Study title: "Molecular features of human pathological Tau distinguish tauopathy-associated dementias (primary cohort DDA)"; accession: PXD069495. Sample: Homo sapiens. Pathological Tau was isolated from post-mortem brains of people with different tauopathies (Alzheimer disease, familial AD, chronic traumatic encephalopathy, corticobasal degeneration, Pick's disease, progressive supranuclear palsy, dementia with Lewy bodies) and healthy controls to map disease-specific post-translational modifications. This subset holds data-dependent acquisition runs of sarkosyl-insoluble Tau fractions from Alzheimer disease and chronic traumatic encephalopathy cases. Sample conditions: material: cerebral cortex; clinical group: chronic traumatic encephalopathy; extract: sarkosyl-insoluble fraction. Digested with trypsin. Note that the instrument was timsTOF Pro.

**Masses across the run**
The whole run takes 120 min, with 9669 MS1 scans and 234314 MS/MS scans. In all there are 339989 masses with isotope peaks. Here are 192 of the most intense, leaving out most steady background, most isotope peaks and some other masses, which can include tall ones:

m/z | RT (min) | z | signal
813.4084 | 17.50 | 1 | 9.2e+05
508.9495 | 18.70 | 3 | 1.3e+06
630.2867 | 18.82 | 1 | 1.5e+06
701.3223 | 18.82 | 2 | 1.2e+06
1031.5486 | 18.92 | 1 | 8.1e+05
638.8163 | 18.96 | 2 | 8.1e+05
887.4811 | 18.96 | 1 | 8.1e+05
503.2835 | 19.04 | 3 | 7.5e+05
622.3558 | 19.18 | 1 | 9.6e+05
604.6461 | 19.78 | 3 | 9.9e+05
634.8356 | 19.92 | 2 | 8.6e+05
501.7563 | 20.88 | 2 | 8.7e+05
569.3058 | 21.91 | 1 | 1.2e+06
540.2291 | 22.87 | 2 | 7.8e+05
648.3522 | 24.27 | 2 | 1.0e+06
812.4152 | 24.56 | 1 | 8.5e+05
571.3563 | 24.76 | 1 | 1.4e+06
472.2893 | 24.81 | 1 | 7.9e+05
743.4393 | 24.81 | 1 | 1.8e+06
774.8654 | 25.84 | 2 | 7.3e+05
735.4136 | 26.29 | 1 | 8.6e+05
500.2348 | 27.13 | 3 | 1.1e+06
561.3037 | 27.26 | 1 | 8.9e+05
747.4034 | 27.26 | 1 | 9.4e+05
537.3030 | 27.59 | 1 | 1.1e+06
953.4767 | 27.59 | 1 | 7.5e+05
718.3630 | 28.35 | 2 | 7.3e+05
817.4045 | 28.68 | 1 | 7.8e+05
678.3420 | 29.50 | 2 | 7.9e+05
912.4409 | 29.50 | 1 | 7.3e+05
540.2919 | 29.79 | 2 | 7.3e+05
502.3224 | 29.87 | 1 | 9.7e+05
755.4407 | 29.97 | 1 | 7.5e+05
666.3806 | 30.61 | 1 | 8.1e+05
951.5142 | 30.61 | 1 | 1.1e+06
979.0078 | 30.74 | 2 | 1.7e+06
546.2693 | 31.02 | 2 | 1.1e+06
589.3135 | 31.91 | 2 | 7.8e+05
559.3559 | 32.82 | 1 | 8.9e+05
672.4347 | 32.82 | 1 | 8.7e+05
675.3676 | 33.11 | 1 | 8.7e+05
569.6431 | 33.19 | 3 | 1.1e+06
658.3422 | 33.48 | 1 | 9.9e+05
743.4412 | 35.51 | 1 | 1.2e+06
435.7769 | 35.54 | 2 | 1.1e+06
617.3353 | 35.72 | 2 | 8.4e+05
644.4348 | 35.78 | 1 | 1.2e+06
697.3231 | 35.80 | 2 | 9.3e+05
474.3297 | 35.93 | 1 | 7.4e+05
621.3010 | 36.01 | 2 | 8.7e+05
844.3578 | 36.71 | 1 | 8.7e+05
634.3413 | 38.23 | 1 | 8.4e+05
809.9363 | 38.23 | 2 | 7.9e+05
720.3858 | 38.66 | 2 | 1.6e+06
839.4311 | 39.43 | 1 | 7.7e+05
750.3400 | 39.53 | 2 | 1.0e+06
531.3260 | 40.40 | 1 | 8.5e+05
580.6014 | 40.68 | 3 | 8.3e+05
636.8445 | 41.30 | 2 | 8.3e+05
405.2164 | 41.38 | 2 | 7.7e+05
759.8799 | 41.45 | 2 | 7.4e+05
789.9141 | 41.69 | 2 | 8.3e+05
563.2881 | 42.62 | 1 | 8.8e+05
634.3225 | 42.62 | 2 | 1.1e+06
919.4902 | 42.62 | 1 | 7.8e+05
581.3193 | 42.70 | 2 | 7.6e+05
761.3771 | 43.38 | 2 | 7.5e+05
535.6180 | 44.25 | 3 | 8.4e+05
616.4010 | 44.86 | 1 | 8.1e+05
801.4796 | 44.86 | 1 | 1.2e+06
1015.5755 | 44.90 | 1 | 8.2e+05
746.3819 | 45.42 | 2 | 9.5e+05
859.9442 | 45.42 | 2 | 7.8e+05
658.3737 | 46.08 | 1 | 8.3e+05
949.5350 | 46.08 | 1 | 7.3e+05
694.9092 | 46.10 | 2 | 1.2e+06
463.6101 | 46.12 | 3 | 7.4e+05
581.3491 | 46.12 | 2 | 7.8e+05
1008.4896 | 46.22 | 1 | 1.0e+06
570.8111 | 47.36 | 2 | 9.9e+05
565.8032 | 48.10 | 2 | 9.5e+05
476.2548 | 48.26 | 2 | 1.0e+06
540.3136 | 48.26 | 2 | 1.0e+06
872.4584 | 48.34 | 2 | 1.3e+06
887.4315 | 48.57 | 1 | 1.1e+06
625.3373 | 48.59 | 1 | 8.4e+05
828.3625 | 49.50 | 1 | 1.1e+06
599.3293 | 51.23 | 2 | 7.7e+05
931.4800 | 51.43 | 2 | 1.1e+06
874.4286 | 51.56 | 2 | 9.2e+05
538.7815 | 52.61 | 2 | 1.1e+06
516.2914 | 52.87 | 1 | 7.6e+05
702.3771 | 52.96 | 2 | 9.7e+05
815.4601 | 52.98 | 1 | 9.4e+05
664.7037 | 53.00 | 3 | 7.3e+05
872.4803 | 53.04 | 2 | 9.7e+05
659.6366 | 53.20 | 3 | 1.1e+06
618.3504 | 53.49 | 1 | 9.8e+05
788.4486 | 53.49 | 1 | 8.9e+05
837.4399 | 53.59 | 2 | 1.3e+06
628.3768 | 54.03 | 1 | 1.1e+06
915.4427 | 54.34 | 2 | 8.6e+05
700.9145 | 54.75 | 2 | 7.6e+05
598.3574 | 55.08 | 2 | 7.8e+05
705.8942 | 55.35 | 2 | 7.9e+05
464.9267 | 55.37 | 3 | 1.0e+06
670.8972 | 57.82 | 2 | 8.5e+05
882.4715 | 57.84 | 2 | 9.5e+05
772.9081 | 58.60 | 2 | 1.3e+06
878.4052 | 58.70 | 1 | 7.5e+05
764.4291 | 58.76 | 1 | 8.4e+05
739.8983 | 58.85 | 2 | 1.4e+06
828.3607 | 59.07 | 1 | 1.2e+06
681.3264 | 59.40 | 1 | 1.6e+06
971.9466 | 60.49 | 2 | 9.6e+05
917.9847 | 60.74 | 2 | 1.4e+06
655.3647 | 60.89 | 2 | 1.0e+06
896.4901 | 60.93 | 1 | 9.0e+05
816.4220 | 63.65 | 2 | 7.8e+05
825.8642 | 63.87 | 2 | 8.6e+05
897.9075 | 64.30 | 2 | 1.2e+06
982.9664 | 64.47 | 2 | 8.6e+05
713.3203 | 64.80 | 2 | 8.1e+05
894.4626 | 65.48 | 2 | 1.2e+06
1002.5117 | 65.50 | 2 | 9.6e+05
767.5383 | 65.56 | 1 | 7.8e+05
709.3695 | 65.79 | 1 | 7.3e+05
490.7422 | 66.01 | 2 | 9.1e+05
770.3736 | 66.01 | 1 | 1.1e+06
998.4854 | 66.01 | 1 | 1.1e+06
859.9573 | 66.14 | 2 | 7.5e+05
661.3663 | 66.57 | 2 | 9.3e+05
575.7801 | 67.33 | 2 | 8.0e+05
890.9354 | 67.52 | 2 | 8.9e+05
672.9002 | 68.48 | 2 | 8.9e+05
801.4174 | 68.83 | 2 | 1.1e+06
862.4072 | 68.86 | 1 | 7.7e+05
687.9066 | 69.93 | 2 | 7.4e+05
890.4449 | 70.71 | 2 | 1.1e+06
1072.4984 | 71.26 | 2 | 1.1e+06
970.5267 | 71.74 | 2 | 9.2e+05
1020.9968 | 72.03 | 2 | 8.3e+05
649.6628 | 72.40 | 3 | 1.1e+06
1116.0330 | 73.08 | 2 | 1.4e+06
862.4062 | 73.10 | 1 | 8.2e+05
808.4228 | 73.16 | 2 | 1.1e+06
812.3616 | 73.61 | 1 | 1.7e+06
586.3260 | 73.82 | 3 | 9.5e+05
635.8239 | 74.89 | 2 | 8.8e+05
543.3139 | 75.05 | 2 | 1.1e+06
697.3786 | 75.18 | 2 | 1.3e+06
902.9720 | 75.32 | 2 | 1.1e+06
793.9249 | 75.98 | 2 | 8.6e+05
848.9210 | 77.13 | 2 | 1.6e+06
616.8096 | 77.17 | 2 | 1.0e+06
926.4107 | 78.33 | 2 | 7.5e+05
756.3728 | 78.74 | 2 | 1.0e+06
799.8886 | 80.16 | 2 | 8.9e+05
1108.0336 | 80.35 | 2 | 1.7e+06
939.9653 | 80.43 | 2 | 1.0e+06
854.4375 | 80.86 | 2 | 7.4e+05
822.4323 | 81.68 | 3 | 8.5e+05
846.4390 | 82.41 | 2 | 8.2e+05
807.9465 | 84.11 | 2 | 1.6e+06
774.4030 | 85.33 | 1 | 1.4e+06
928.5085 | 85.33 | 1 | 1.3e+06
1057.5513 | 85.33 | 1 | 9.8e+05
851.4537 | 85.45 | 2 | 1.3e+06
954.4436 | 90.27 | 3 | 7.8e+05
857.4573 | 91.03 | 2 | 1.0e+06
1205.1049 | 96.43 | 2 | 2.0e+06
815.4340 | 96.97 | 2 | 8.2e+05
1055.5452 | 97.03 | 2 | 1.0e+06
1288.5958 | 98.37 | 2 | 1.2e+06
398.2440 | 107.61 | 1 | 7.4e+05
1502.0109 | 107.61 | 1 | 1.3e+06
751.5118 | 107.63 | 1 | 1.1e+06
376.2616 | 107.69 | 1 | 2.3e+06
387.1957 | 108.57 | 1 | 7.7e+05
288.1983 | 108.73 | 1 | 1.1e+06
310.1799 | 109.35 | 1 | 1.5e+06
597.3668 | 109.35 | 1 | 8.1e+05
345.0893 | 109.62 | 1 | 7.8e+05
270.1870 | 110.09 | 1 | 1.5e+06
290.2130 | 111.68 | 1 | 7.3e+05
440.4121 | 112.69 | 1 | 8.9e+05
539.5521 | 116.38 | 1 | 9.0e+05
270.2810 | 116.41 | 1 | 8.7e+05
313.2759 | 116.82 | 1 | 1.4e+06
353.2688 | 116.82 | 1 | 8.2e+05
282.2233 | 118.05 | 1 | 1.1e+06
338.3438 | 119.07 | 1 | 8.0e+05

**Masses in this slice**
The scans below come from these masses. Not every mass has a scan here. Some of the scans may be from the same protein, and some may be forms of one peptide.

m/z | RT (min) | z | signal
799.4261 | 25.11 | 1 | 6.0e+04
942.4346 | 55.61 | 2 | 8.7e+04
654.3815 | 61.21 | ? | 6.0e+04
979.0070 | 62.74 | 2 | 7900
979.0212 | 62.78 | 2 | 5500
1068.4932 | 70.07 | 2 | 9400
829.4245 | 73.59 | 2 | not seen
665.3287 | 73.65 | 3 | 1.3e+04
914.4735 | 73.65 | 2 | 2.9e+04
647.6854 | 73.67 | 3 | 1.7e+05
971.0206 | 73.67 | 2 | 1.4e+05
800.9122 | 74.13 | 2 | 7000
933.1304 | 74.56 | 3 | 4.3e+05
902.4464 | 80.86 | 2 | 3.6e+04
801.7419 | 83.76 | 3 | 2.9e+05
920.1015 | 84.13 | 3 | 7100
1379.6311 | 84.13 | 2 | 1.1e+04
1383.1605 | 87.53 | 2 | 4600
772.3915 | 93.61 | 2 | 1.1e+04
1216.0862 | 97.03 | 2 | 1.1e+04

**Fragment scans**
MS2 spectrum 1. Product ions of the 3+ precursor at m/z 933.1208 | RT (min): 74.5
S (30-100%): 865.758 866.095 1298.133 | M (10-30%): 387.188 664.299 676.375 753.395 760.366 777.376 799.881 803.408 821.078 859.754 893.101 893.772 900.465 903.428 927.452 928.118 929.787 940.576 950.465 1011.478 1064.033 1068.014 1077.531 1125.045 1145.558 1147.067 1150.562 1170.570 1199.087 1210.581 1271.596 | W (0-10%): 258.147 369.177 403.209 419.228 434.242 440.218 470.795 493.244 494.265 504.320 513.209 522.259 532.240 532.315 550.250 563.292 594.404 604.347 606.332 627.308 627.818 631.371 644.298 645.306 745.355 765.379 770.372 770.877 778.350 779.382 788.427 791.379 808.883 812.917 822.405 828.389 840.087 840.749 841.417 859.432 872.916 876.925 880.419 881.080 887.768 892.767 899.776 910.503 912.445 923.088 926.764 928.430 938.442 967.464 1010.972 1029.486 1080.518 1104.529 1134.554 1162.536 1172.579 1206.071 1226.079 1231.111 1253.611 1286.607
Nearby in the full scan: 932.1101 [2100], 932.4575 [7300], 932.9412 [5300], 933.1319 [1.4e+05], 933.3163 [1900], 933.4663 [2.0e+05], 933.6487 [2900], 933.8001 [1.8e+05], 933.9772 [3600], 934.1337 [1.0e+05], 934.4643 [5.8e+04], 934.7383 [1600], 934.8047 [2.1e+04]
Matched peaks: {"y4": 419.228, "y5": 532.315, "y6": 631.371, "y9": 940.576, "y9^2+": 470.795, "y16^2+": 872.916, "y18^2+": 1010.972, "y21^2+": 1206.071, "y23^3+": 880.419, "b3": 258.147, "b4": 387.188, "b5": 550.250, "b6": 664.299, "b7": 777.376, "y17-H2O^2+": 928.430, "b4-H2O": 369.177, "b5-H2O": 532.240, "b7-NH3": 760.366, "a5": 522.259, "prec-NH3^3+": 927.452}
First choice: SAVEYNIFEGM[+15.9949]EC[+71.0371]H[+15.9949]GSPLVVISQGK [very low]
Protein: Dihydropyrimidinase-related protein 1 (CRMP1, Q14194), if the peptide is right

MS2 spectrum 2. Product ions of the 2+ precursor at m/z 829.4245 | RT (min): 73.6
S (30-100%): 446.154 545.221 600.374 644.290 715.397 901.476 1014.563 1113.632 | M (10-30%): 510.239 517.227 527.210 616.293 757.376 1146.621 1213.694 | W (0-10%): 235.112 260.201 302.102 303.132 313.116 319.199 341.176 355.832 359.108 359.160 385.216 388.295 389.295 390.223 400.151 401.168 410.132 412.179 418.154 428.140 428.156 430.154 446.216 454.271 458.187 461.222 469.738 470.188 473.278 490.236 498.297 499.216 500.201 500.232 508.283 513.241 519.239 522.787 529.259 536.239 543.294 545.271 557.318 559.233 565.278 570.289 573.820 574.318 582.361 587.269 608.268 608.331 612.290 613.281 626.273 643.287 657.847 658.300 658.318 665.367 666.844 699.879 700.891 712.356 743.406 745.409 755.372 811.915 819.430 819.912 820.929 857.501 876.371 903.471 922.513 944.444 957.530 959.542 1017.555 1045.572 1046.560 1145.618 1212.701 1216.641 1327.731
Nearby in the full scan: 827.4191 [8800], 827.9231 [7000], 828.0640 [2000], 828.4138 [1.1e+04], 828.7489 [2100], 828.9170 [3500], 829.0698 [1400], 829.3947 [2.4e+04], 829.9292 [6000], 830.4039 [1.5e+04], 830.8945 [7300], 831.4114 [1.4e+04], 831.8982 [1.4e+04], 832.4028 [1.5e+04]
Matched peaks: {"y2": 260.201, "y3": 388.295, "y5": 600.374, "y6": 715.397, "y7": 901.476, "y8": 1014.563, "y9": 1113.632, "y9^2+": 557.318, "y10": 1212.701, "y11": 1327.731, "y12^2+": 699.879, "b5": 446.154, "b6": 545.221, "b7": 644.290, "b8": 757.376, "y5-H2O": 582.361, "b4-H2O": 313.116, "b5-H2O": 428.140, "b6-H2O": 527.210, "b7-H2O": 626.273, "a5": 418.154, "a6": 517.227, "a7": 616.293, "internal-DADV": 401.168, "y10 isotope": 1213.694}
First choice: GSDADVVIWDPDKLK [very high]
Protein: Dihydropyrimidinase-related protein 1 (CRMP1, Q14194)

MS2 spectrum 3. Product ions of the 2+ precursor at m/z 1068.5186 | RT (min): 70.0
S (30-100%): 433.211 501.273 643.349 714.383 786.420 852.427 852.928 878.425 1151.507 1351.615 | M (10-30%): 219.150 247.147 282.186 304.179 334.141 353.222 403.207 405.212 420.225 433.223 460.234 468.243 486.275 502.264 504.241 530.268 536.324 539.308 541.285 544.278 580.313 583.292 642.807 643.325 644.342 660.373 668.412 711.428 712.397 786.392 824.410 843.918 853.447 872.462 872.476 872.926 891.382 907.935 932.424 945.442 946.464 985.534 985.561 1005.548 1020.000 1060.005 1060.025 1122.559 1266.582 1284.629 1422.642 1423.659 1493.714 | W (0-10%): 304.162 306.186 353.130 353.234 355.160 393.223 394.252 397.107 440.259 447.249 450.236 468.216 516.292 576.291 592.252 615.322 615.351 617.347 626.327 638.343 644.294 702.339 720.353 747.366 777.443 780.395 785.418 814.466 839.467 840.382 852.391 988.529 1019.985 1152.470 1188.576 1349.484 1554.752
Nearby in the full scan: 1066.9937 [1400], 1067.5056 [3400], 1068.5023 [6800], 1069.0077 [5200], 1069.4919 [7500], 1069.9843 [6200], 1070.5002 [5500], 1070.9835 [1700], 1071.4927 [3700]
Matched peaks: {"y3": 420.225, "y4": 583.292, "y5": 720.353, "y7": 878.425, "y10": 1151.507, "y12": 1351.615, "y13": 1422.642, "y14": 1493.714, "y14^2+": 747.366, "y16^2+": 852.427, "y18^2+": 945.442, "b2": 247.147, "b3": 304.162, "b4": 433.211, "b5": 530.268, "b6": 643.349, "b7": 714.383, "b8": 785.418, "b9": 872.462, "b10": 985.534, "y3-NH3": 403.207, "y5-H2O": 702.339, "y16-NH3^2+": 843.918, "y17-H2O^2+": 907.935, "a2": 219.150, "a4": 405.212, "a6": 615.351, "prec-NH3^2+": 1060.005, "internal-FGE": 334.141, "internal-PIAA": 353.222, "y16^2+ isotope": 852.928}
First choice: VFGEPIAASLGTDGTHYWSK [very high]
Protein: Dihydropyrimidinase-related protein 1 (CRMP1, Q14194)

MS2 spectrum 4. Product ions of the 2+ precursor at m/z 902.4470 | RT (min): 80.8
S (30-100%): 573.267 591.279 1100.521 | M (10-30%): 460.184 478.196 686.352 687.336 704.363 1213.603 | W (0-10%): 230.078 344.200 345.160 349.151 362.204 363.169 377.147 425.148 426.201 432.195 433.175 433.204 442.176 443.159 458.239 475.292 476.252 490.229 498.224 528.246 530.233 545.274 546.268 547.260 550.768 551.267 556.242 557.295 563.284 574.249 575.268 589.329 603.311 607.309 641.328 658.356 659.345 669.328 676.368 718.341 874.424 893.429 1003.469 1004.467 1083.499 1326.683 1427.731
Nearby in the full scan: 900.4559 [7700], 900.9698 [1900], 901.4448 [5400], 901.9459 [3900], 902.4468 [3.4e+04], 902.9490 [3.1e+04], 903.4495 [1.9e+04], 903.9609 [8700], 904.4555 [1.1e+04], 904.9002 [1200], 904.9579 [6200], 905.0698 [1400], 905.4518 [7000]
Matched peaks: {"y3": 433.204, "y5": 603.311, "y6": 718.341, "y8": 874.424, "y9": 1003.469, "y10": 1100.521, "y10^2+": 550.768, "y11": 1213.603, "y11^2+": 607.309, "y12": 1326.683, "y13": 1427.731, "b2": 230.078, "b3": 377.147, "b4": 478.196, "b5": 591.279, "b6": 704.363, "y10-NH3": 1083.499, "b4-H2O": 460.184, "b5-H2O": 573.267, "b5-NH3": 574.249, "b6-H2O": 686.352, "b6-NH3": 687.336, "a3": 349.151, "a5": 563.284, "a6": 676.368, "prec-H2O^2+": 893.429, "internal-NFT": 363.169, "internal-FTLI": 475.292, "internal-NFTL": 476.252, "internal-PEGVN[+0.9840]": 498.224, "y10^2+ isotope": 551.267, "y9 isotope": 1004.467}
First choice: DNFTLIPEGVN[+0.9840]GIEER [very high]
Protein: Dihydropyrimidinase-related protein 1 (CRMP1, Q14194)

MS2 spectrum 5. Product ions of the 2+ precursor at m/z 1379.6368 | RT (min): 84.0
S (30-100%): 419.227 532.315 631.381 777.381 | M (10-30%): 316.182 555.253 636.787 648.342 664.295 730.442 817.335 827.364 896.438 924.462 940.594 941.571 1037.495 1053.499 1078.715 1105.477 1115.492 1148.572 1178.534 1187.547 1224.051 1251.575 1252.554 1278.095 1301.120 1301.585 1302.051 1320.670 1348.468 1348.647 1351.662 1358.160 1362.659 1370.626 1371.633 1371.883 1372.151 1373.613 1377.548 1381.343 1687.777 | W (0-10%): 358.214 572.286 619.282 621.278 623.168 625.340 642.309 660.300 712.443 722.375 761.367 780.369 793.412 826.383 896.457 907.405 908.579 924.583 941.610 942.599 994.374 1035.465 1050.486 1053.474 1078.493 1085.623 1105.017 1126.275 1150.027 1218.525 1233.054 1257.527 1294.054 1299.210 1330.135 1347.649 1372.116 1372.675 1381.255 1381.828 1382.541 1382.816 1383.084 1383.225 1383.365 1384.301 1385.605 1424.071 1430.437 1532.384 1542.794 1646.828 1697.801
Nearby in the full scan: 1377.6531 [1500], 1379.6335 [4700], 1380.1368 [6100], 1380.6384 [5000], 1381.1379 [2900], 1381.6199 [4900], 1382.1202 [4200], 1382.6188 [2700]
Matched peaks: {"y4": 419.227, "y5": 532.315, "y6": 631.381, "y7": 730.442, "y9": 940.594, "y13": 1372.675, "y20^2+": 1105.017, "b6": 664.295, "b7": 777.381, "b8": 924.462, "b9": 1053.499, "b11": 1257.527, "b23^2+": 1278.095, "y7-H2O": 712.443, "y16-H2O": 1687.777, "b8-NH3": 907.405, "b9-H2O": 1035.465, "b20-NH3^2+": 1105.477, "a8": 896.457, "prec-CH4SO^2+": 1347.649, "prec-H2O^2+": 1370.626}
First choice: SAVEYNIFEGM[+15.9949]EC[+47.9847]HGSPLVVISQGK [high]
Protein: Dihydropyrimidinase-related protein 1 (CRMP1, Q14194)

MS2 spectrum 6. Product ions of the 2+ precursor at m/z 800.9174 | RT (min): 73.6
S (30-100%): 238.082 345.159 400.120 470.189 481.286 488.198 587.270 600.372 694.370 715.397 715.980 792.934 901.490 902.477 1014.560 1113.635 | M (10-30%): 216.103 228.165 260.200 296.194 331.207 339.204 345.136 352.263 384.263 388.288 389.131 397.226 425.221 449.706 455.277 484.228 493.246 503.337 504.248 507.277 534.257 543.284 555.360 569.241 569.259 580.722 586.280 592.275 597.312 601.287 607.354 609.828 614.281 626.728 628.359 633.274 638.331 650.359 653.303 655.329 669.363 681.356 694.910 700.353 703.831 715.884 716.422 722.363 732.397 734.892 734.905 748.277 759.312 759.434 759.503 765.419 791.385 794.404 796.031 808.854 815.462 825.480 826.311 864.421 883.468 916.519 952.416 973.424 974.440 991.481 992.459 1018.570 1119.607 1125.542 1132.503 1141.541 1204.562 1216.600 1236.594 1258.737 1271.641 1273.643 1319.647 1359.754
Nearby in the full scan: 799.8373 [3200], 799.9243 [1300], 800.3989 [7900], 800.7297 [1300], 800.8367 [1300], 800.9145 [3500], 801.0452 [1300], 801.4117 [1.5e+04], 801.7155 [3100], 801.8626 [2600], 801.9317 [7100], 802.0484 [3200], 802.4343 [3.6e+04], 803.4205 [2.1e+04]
Relative to scan 2, the neutral mass is about 57.01 Da lighter. The peaks in common include scan 2's y2, y3, y5, y6, y7, y8 and y9. Moved by the same mass: scan 2's b5 to 389.131 (b4 here), b6 to 488.198 (b5 here), b7 to 587.270 (b6 here), b8 to 700.353 (b7 here).
Matched peaks: {"y2": 260.200, "y3": 388.288, "y5": 600.372, "y6": 715.397, "y7": 901.490, "y8": 1014.560, "y9": 1113.635, "b4": 389.131, "b5": 488.198, "b6": 587.270, "b7": 700.353, "y7-H2O": 883.468, "b5-H2O": 470.189, "b6-H2O": 569.259}
First choice: SDADVVIWDPDKLK [very high]
Protein: Dihydropyrimidinase-related protein 1 (CRMP1, Q14194)

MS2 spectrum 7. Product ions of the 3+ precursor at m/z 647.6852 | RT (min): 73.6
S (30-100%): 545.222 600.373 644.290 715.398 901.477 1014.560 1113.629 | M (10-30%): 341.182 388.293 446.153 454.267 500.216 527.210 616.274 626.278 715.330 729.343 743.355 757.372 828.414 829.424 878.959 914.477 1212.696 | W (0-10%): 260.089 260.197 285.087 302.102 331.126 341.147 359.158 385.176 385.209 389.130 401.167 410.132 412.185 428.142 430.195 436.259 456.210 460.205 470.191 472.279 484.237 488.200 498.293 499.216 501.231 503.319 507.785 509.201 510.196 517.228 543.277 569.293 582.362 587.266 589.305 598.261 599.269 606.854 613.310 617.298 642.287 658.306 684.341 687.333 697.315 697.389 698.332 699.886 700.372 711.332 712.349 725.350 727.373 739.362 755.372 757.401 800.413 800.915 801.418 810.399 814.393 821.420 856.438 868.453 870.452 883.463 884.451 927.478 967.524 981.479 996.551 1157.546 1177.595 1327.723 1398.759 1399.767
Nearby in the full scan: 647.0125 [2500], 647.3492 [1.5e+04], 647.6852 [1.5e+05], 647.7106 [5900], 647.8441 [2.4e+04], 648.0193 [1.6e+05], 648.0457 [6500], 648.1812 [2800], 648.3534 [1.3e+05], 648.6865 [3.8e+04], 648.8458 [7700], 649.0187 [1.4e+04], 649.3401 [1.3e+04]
Against scan 2, the neutral mass is about 283.20 Da heavier. The peaks in common include scan 2's y5, y6, y7, y8, y9, y10, y11 and y12^2+. Shifted by that mass: scan 2's b5 to 729.343 (b8 here), b6 to 828.414 (b9 here), b7 to 927.478 (b10 here).
Matched peaks: {"y2": 260.197, "y3": 388.293, "y4": 503.319, "y5": 600.373, "y6": 715.398, "y7": 901.477, "y8": 1014.560, "y8^2+": 507.785, "y9": 1113.629, "y10": 1212.696, "y10^2+": 606.854, "y11": 1327.723, "y12": 1398.759, "y12^2+": 699.886, "y13^2+": 757.401, "y14^2+": 800.915, "y15^2+": 829.424, "y16^2+": 878.959, "y17^2+": 914.477, "b6": 543.277, "b8": 729.343, "b9": 828.414, "b10": 927.478, "y5-H2O": 582.362, "y6-H2O": 697.389, "y7-H2O": 883.463, "y7-NH3": 884.451, "y8-H2O": 996.551, "y16-NH3^2+": 870.452, "b8-H2O": 711.332, "b9-H2O": 810.399, "a9": 800.413, "internal-GSD": 260.089, "internal-GSDA": 331.126, "internal-PDK": 341.182, "internal-VGSD": 359.158, "internal-ADVV": 385.209, "internal-SDAD": 389.130, "internal-DADV": 401.167, "internal-PDKL": 454.267, "internal-DPDK": 456.210, "y14^2+ isotope": 801.418, "y12 isotope": 1399.767}
First choice: IAVGSDADVVIWDPDKLK [very high]
Protein: Dihydropyrimidinase-related protein 1 (CRMP1, Q14194)

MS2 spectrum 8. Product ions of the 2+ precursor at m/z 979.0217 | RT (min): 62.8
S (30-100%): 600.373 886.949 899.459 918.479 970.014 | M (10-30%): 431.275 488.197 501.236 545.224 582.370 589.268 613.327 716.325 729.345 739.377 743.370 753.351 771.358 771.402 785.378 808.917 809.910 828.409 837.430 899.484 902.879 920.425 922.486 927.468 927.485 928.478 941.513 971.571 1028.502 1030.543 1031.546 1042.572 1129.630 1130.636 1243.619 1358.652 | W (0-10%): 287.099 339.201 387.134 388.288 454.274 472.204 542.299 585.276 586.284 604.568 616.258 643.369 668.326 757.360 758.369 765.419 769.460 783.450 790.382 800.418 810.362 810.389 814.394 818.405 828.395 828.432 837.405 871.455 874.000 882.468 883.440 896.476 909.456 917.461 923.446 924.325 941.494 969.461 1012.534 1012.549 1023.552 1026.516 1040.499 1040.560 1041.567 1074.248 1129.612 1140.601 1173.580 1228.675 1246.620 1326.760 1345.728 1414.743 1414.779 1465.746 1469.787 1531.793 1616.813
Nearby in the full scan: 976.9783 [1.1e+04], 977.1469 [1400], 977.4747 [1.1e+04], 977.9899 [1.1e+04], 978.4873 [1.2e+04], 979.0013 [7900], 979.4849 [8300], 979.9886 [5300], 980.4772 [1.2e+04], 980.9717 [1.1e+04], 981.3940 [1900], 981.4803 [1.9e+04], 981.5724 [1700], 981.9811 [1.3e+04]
Relative to scan 7, this peptide measures about 16.00 Da heavier. Shared peaks include scan 7's b8, b9, b10, y3 and y5. Shifted by that mass: scan 7's y7 to 917.461, y8 to 1030.543, y9 to 1129.630, y10 to 1228.675, y12 to 1414.743.
Matched peaks: {"y3": 388.288, "y5": 600.373, "y7": 917.461, "y8": 1030.543, "y9": 1129.630, "y10": 1228.675, "y12": 1414.743, "y14": 1616.813, "y14^2+": 808.917, "y15^2+": 837.430, "y16^2+": 886.949, "y17^2+": 922.486, "b8": 729.345, "b9": 828.409, "b10": 927.485, "b11": 1040.560, "y5-H2O": 582.370, "y7-H2O": 899.459, "y8-H2O": 1012.549, "b9-H2O": 810.389, "b10-H2O": 909.456, "a9": 800.418, "a10": 899.484, "prec-H2O^2+": 970.014, "y9 isotope": 1130.636}
First choice: IAVGSDADVVIW[+15.9949]DPDKLK [moderate]
Protein: Dihydropyrimidinase-related protein 1 (CRMP1, Q14194), if the peptide is right

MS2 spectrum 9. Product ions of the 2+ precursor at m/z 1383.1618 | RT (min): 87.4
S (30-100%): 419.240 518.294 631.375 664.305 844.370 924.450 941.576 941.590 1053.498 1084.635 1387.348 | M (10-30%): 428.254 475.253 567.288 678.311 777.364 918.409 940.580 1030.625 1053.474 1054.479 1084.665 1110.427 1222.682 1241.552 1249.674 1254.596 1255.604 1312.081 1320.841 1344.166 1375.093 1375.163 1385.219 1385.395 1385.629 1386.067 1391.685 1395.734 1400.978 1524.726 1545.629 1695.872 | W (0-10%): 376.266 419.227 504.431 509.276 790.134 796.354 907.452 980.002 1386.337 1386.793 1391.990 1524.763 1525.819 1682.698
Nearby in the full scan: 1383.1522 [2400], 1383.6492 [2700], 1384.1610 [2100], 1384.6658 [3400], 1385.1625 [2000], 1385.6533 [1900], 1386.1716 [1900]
Relative to scan 5, this peptide measures about 7.05 Da heavier. Shared peaks include scan 5's b6, b7, b8, b9, y4, y6 and y9.
Matched peaks: {"y4": 419.227, "y6": 631.375, "y9": 940.580, "y11": 1084.635, "y13": 1395.734, "y14": 1524.763, "y22^2+": 1254.596, "b6": 664.305, "b7": 777.364, "b8": 924.450, "b9": 1053.498, "b11": 1241.552}
First choice: SAVEYNIFEGMEC[+71.0371]HGSPLVVISQGK [high]
Protein: Dihydropyrimidinase-related protein 1 (CRMP1, Q14194)

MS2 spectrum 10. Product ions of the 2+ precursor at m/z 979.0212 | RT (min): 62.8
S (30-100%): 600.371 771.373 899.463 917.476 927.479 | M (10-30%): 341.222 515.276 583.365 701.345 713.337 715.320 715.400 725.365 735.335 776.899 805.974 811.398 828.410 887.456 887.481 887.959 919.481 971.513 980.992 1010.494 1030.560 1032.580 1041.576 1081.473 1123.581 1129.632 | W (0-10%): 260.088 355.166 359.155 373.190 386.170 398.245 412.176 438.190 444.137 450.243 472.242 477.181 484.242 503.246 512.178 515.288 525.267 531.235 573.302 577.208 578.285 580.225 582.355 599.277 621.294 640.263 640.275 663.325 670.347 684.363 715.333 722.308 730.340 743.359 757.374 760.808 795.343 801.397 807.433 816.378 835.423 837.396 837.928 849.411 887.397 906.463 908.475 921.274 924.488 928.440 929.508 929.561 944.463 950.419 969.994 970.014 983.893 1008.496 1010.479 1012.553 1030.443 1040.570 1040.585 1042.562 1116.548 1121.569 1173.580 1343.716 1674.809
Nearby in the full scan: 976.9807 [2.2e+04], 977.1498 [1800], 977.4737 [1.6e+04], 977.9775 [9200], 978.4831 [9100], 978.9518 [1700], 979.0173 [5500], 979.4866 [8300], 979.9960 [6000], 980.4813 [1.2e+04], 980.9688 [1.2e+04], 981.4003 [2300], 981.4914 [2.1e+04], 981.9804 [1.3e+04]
Matched peaks: {"y5": 600.371, "y6": 715.400, "y7": 917.476, "y8": 1030.560, "y9": 1129.632, "y11": 1343.716, "b4": 341.222, "b9": 828.410, "b10": 927.479, "b11": 1040.570, "b16^2+": 849.411, "y5-H2O": 582.355, "y7-H2O": 899.463, "y8-H2O": 1012.553, "b6-H2O": 525.267, "prec-H2O^2+": 970.014, "internal-GSD": 260.088, "internal-VGSD": 359.155}
First choice: IAVGSDADVVIW[+15.9949]DPDKLK [low]
Protein: Dihydropyrimidinase-related protein 1 (CRMP1, Q14194), if the peptide is right

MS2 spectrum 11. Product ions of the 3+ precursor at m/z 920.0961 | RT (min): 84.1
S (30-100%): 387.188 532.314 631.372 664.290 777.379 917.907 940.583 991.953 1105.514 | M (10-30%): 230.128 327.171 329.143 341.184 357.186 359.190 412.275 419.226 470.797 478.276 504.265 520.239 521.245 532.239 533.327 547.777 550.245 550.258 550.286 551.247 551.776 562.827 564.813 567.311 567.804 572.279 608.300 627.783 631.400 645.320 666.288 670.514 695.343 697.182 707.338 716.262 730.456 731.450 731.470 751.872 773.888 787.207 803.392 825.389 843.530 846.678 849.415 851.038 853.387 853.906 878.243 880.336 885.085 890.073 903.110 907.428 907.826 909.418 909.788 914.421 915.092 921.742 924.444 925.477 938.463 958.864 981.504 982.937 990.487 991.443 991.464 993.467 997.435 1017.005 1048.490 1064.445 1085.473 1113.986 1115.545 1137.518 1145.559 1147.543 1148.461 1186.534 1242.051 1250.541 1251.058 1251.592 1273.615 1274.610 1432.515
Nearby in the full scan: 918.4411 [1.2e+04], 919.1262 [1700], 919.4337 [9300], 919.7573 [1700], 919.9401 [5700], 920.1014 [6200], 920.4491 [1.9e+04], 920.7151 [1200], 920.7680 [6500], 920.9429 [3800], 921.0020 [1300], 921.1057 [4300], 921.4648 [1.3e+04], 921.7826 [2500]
The same neutral mass as scan 5, at another charge and at about the same time. Recurring here: that scan's b6, b7, b8, y4, y5, y6, y7 and y9.
Matched peaks: {"y4": 419.226, "y5": 532.314, "y6": 631.372, "y7": 730.456, "y8": 843.530, "y9": 940.583, "y9^2+": 470.797, "y16^2+": 853.387, "y17^2+": 917.907, "y18^2+": 991.443, "y21^2+": 1186.534, "y22^2+": 1251.058, "b4": 387.188, "b5": 550.245, "b6": 664.290, "b7": 777.379, "b8": 924.444, "b19^2+": 1064.445, "b20^2+": 1113.986, "y17-NH3^2+": 909.418, "y18-NH3^2+": 982.937, "y22-H2O^2+": 1242.051, "b5-H2O": 532.239, "b8-NH3": 907.428, "a4": 359.190, "prec-NH3^3+": 914.421, "internal-EYNI": 520.239}
First choice: SAVEYNIFEGM[+15.9949]EC[+47.9847]HGSPLVVISQGK [moderate]
Protein: Dihydropyrimidinase-related protein 1 (CRMP1, Q14194), if the peptide is right

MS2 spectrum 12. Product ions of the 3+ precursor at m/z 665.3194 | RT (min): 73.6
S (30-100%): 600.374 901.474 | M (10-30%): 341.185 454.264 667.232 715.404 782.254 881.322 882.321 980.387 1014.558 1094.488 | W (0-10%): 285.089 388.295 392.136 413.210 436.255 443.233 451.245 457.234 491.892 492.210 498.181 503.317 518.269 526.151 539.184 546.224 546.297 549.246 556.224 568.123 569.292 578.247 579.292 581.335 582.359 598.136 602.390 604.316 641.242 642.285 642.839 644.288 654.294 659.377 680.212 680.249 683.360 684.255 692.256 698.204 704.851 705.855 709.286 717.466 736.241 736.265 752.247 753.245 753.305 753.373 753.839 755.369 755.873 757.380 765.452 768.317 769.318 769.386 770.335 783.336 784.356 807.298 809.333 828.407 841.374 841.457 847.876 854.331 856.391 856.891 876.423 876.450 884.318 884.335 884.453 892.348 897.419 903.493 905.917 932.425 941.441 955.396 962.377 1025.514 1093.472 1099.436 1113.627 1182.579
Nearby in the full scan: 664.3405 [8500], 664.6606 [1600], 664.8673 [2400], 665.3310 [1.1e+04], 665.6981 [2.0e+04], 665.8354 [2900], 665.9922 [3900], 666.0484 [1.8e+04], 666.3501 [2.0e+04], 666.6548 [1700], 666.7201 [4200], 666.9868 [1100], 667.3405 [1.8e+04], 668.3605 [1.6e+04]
Matched peaks: {"y3": 388.295, "y4": 503.317, "y5": 600.374, "y6": 715.404, "y7": 901.474, "y7^2+": 451.245, "y8": 1014.558, "y9": 1113.627, "b8": 782.254, "b9": 881.322, "b10": 980.387, "b11": 1093.472, "y5-H2O": 582.359, "y7-NH3": 884.453, "y17-NH3^2+": 932.425, "b10-H2O": 962.377, "internal-PDKL": 454.264, "b9 isotope": 882.321}
First choice: IAVGSDADVVIWDPDKLK with an iron(III) ion in place of three protons (+52.911 Da); the site is not settled [low]
Protein: Dihydropyrimidinase-related protein 1 (CRMP1, Q14194), if the peptide is right

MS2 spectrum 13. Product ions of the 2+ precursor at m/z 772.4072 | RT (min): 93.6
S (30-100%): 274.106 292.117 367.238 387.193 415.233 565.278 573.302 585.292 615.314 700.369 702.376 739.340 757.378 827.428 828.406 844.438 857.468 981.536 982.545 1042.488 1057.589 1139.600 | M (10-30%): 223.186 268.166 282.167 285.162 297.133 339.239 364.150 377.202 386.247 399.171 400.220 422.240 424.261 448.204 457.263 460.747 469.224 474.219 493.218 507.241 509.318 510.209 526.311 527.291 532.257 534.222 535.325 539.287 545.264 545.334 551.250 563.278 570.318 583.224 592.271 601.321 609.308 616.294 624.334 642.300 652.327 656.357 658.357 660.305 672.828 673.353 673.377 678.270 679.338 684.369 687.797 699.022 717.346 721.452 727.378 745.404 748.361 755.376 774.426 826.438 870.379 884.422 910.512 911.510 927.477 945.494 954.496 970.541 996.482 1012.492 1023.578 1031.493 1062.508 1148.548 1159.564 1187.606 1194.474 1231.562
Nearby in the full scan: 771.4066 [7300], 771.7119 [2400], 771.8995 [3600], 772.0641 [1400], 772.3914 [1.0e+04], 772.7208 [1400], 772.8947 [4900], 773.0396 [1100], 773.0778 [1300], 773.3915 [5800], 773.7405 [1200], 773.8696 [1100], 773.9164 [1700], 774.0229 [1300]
Matched peaks: {"y3": 292.117, "y6": 563.278, "y9": 844.438, "b3": 268.166, "b4": 367.238, "b7": 700.369, "b9": 910.512, "b10": 981.536, "b12": 1139.600, "y3-H2O": 274.106, "y4-H2O": 387.193, "y5-H2O": 474.219, "y6-H2O": 545.264, "y7-H2O": 616.294, "y9-H2O": 826.438, "y11-H2O": 1012.492, "y12-H2O": 1159.564, "a4": 339.239, "b9 isotope": 911.510, "b10 isotope": 982.545}
First choice: GPLVFGEPIAASLGTD [moderate]
Protein: Dihydropyrimidinase-related protein 1 (CRMP1, Q14194), if the peptide is right

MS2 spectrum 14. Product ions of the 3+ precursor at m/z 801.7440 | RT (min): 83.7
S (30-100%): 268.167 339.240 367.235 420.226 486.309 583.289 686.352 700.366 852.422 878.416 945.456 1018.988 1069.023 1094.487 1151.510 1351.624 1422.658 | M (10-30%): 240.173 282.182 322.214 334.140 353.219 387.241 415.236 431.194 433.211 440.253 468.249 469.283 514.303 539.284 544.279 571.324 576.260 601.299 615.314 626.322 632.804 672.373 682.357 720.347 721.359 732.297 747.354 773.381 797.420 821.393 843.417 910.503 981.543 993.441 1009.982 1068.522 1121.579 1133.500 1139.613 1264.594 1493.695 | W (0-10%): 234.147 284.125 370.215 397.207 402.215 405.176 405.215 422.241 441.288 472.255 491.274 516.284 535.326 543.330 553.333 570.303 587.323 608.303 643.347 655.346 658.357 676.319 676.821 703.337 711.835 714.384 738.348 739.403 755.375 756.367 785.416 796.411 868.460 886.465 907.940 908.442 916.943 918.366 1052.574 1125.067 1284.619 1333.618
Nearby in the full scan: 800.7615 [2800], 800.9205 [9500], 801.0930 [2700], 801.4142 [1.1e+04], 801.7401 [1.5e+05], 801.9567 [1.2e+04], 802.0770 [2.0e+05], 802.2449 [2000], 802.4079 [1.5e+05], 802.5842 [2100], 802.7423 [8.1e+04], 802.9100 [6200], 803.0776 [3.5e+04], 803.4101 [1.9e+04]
Against scan 3, this peptide measures about 267.19 Da heavier. The peaks in common include that scan's y7, y10, y12, y13, y14, y14^2+, y16^2+ and y18^2+.
Matched peaks: {"y2": 234.147, "y3": 420.226, "y4": 583.289, "y5": 720.347, "y6": 821.393, "y7": 878.416, "y8": 993.441, "y9": 1094.487, "y10": 1151.510, "y10^2+": 576.260, "y11": 1264.594, "y11^2+": 632.804, "y12": 1351.624, "y12^2+": 676.319, "y13": 1422.658, "y13^2+": 711.835, "y14": 1493.695, "y14^2+": 747.354, "y16^2+": 852.422, "y17^2+": 916.943, "y18^2+": 945.456, "y19^2+": 1018.988, "y20^2+": 1068.522, "y21^2+": 1125.067, "b3": 268.167, "b4": 367.235, "b5": 514.303, "b6": 571.324, "b7": 700.366, "b8": 797.420, "b9": 910.503, "b10": 981.543, "b11": 1052.574, "b12": 1139.613, "y3-H2O": 402.215, "y7-NH3^2+": 431.194, "y10-H2O": 1133.500, "y12-H2O": 1333.618, "y14-H2O^2+": 738.348, "y16-H2O^2+": 843.417, "y17-H2O^2+": 907.940, "y19-H2O^2+": 1009.982, "b7-H2O": 682.357, "a3": 240.173, "a4": 339.240, "a5": 486.309, "a6": 543.330, "a7": 672.373, "internal-PIA": 282.182, "internal-GEP": 284.125, "internal-FGE": 334.140, "internal-PIAA": 353.219, "internal-GEPI": 397.207, "internal-VFGE": 433.211, "internal-PIAAS": 440.253, "internal-PIAASL": 553.333, "internal-PLVFGE": 643.347, "y12^2+ isotope": 676.821, "y17-H2O^2+ isotope": 908.442, "y20^2+ isotope": 1069.023}
First choice: GPLVFGEPIAASLGTDGTHYWSK [very high]
Protein: Dihydropyrimidinase-related protein 1 (CRMP1, Q14194)

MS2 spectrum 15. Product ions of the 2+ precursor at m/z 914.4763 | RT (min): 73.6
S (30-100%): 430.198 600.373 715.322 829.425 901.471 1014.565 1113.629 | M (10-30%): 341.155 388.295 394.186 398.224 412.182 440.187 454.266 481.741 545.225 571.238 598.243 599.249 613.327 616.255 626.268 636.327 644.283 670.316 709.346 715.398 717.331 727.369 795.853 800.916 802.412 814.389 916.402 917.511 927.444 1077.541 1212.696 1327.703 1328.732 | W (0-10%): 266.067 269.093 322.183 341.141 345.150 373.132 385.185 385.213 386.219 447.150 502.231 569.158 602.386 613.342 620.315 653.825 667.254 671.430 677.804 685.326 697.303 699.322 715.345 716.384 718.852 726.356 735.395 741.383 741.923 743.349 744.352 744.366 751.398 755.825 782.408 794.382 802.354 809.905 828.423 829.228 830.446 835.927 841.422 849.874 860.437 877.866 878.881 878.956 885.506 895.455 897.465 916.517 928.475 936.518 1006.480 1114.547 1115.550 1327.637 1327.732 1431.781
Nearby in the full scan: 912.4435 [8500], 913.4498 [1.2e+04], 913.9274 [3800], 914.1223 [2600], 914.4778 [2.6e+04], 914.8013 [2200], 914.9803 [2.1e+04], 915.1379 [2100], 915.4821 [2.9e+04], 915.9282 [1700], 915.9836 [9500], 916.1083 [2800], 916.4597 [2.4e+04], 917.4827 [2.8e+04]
Against scan 7, this peptide measures about 113.10 Da lighter. The two peak together, so the shorter may have broken off the longer in the ion source. Recurring here: scan 7's y7, y8, y9, y10, y11, y14^2+, y15^2+ and y16^2+. Shifted by that mass: that scan's b8 to 616.255 (b7 here), b9 to 715.322 (b8 here), b10 to 814.389 (b9 here).
Matched peaks: {"y3": 388.295, "y5": 600.373, "y6": 715.398, "y7": 901.471, "y8": 1014.565, "y9": 1113.629, "y10": 1212.696, "y11": 1327.732, "y14^2+": 800.916, "y15^2+": 829.425, "y16^2+": 878.956, "b5": 430.198, "b7": 616.255, "b8": 715.322, "b9": 814.389, "b16^2+": 841.422, "b5-H2O": 412.182, "b7-H2O": 598.243, "b8-H2O": 697.303, "internal-PDKL": 454.266}
First choice: AVGSDADVVIWDPDKLK [very high]
Protein: Dihydropyrimidinase-related protein 1 (CRMP1, Q14194)

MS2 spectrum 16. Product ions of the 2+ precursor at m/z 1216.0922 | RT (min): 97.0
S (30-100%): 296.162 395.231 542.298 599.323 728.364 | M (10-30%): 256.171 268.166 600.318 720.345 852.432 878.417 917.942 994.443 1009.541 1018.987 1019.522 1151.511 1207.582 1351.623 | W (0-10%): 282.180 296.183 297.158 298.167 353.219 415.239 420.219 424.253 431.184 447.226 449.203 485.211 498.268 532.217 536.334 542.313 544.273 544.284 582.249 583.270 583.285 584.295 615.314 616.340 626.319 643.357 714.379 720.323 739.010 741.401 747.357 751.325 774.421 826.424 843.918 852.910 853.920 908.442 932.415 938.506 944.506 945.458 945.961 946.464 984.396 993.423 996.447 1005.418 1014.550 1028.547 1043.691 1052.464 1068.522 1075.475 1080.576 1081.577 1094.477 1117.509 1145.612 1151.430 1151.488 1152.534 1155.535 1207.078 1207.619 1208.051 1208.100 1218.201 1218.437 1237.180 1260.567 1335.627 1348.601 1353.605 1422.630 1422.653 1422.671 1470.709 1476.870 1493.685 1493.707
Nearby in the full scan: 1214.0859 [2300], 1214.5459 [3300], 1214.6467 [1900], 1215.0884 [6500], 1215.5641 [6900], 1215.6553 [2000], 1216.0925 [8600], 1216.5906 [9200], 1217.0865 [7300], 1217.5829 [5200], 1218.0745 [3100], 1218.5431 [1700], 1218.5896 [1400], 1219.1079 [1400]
Against scan 14, the neutral mass is about 27.96 Da heavier. The peaks in common include that scan's y12, y13, y14, y14^2+, y16^2+, y18^2+, y19^2+ and y20^2+.
Matched peaks: {"y3": 420.219, "y4": 583.285, "y5": 720.345, "y7": 878.417, "y9": 1094.477, "y10": 1151.511, "y12": 1351.623, "y13": 1422.671, "y14": 1493.707, "y14^2+": 747.357, "y16^2+": 852.432, "y18^2+": 945.458, "y19^2+": 1018.987, "y20^2+": 1068.522, "b3": 296.162, "b4": 395.231, "b5": 542.298, "b6": 599.323, "b7": 728.364, "b9": 938.506, "b10": 1009.541, "b11": 1080.576, "y16-NH3^2+": 843.918, "y17-NH3^2+": 908.442, "a3": 268.166, "prec-H2O^2+": 1207.078, "prec-NH3^2+": 1207.582, "internal-PIA": 282.180, "internal-PIAA": 353.219, "y18^2+ isotope": 945.961, "y18^2+ 2nd isotope": 946.464}
First choice: [+27.9949]-GPLVFGEPIAASLGTDGTHYWSK [high]
Protein: Dihydropyrimidinase-related protein 1 (CRMP1, Q14194)

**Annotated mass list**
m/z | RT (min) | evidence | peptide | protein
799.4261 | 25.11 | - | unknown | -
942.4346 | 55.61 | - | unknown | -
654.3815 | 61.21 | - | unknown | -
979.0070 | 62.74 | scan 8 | IAVGSDADVVIW[+15.9949]DPDKLK (uncertain) | CRMP1, if the peptide is right
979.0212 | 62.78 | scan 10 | IAVGSDADVVIW[+15.9949]DPDKLK (only a guess) | CRMP1, if the peptide is right
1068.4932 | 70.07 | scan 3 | VFGEPIAASLGTDGTHYWSK | CRMP1
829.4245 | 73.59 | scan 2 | GSDADVVIWDPDKLK | CRMP1
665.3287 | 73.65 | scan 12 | IAVGSDADVVIWDPDKLK and an iron(III) ion in place of three protons (+52.911 Da), position not fixed by the fragments (only a guess) | CRMP1, if the peptide is right
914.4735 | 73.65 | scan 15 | AVGSDADVVIWDPDKLK | CRMP1
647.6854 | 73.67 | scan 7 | IAVGSDADVVIWDPDKLK | CRMP1
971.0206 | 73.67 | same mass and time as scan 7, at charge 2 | IAVGSDADVVIWDPDKLK | CRMP1
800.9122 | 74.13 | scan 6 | SDADVVIWDPDKLK | CRMP1
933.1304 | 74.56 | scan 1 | SAVEYNIFEGM[+15.9949]EC[+71.0371]H[+15.9949]GSPLVVISQGK (only a guess) | CRMP1, if the peptide is right
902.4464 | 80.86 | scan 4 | DNFTLIPEGVN[+0.9840]GIEER | CRMP1
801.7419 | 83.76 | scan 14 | GPLVFGEPIAASLGTDGTHYWSK | CRMP1
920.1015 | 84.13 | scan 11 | SAVEYNIFEGM[+15.9949]EC[+47.9847]HGSPLVVISQGK (uncertain) | CRMP1, if the peptide is right
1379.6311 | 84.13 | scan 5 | SAVEYNIFEGM[+15.9949]EC[+47.9847]HGSPLVVISQGK | CRMP1
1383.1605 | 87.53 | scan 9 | SAVEYNIFEGMEC[+71.0371]HGSPLVVISQGK | CRMP1
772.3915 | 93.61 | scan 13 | GPLVFGEPIAASLGTD (uncertain) | CRMP1, if the peptide is right
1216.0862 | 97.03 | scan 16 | [+27.9949]-GPLVFGEPIAASLGTDGTHYWSK | CRMP1

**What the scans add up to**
- Scans 2, 3, 4, 5, 6, 7, 9, 14, 15 and 16: 8 peptides of Dihydropyrimidinase-related protein 1 (CRMP1, Q14194). These scans cover residues 271-293, 346-361, 401-418 and 427-451 of its 572 residues. Scans 1, 8, 10, 11, 12 and 13 may belong here too.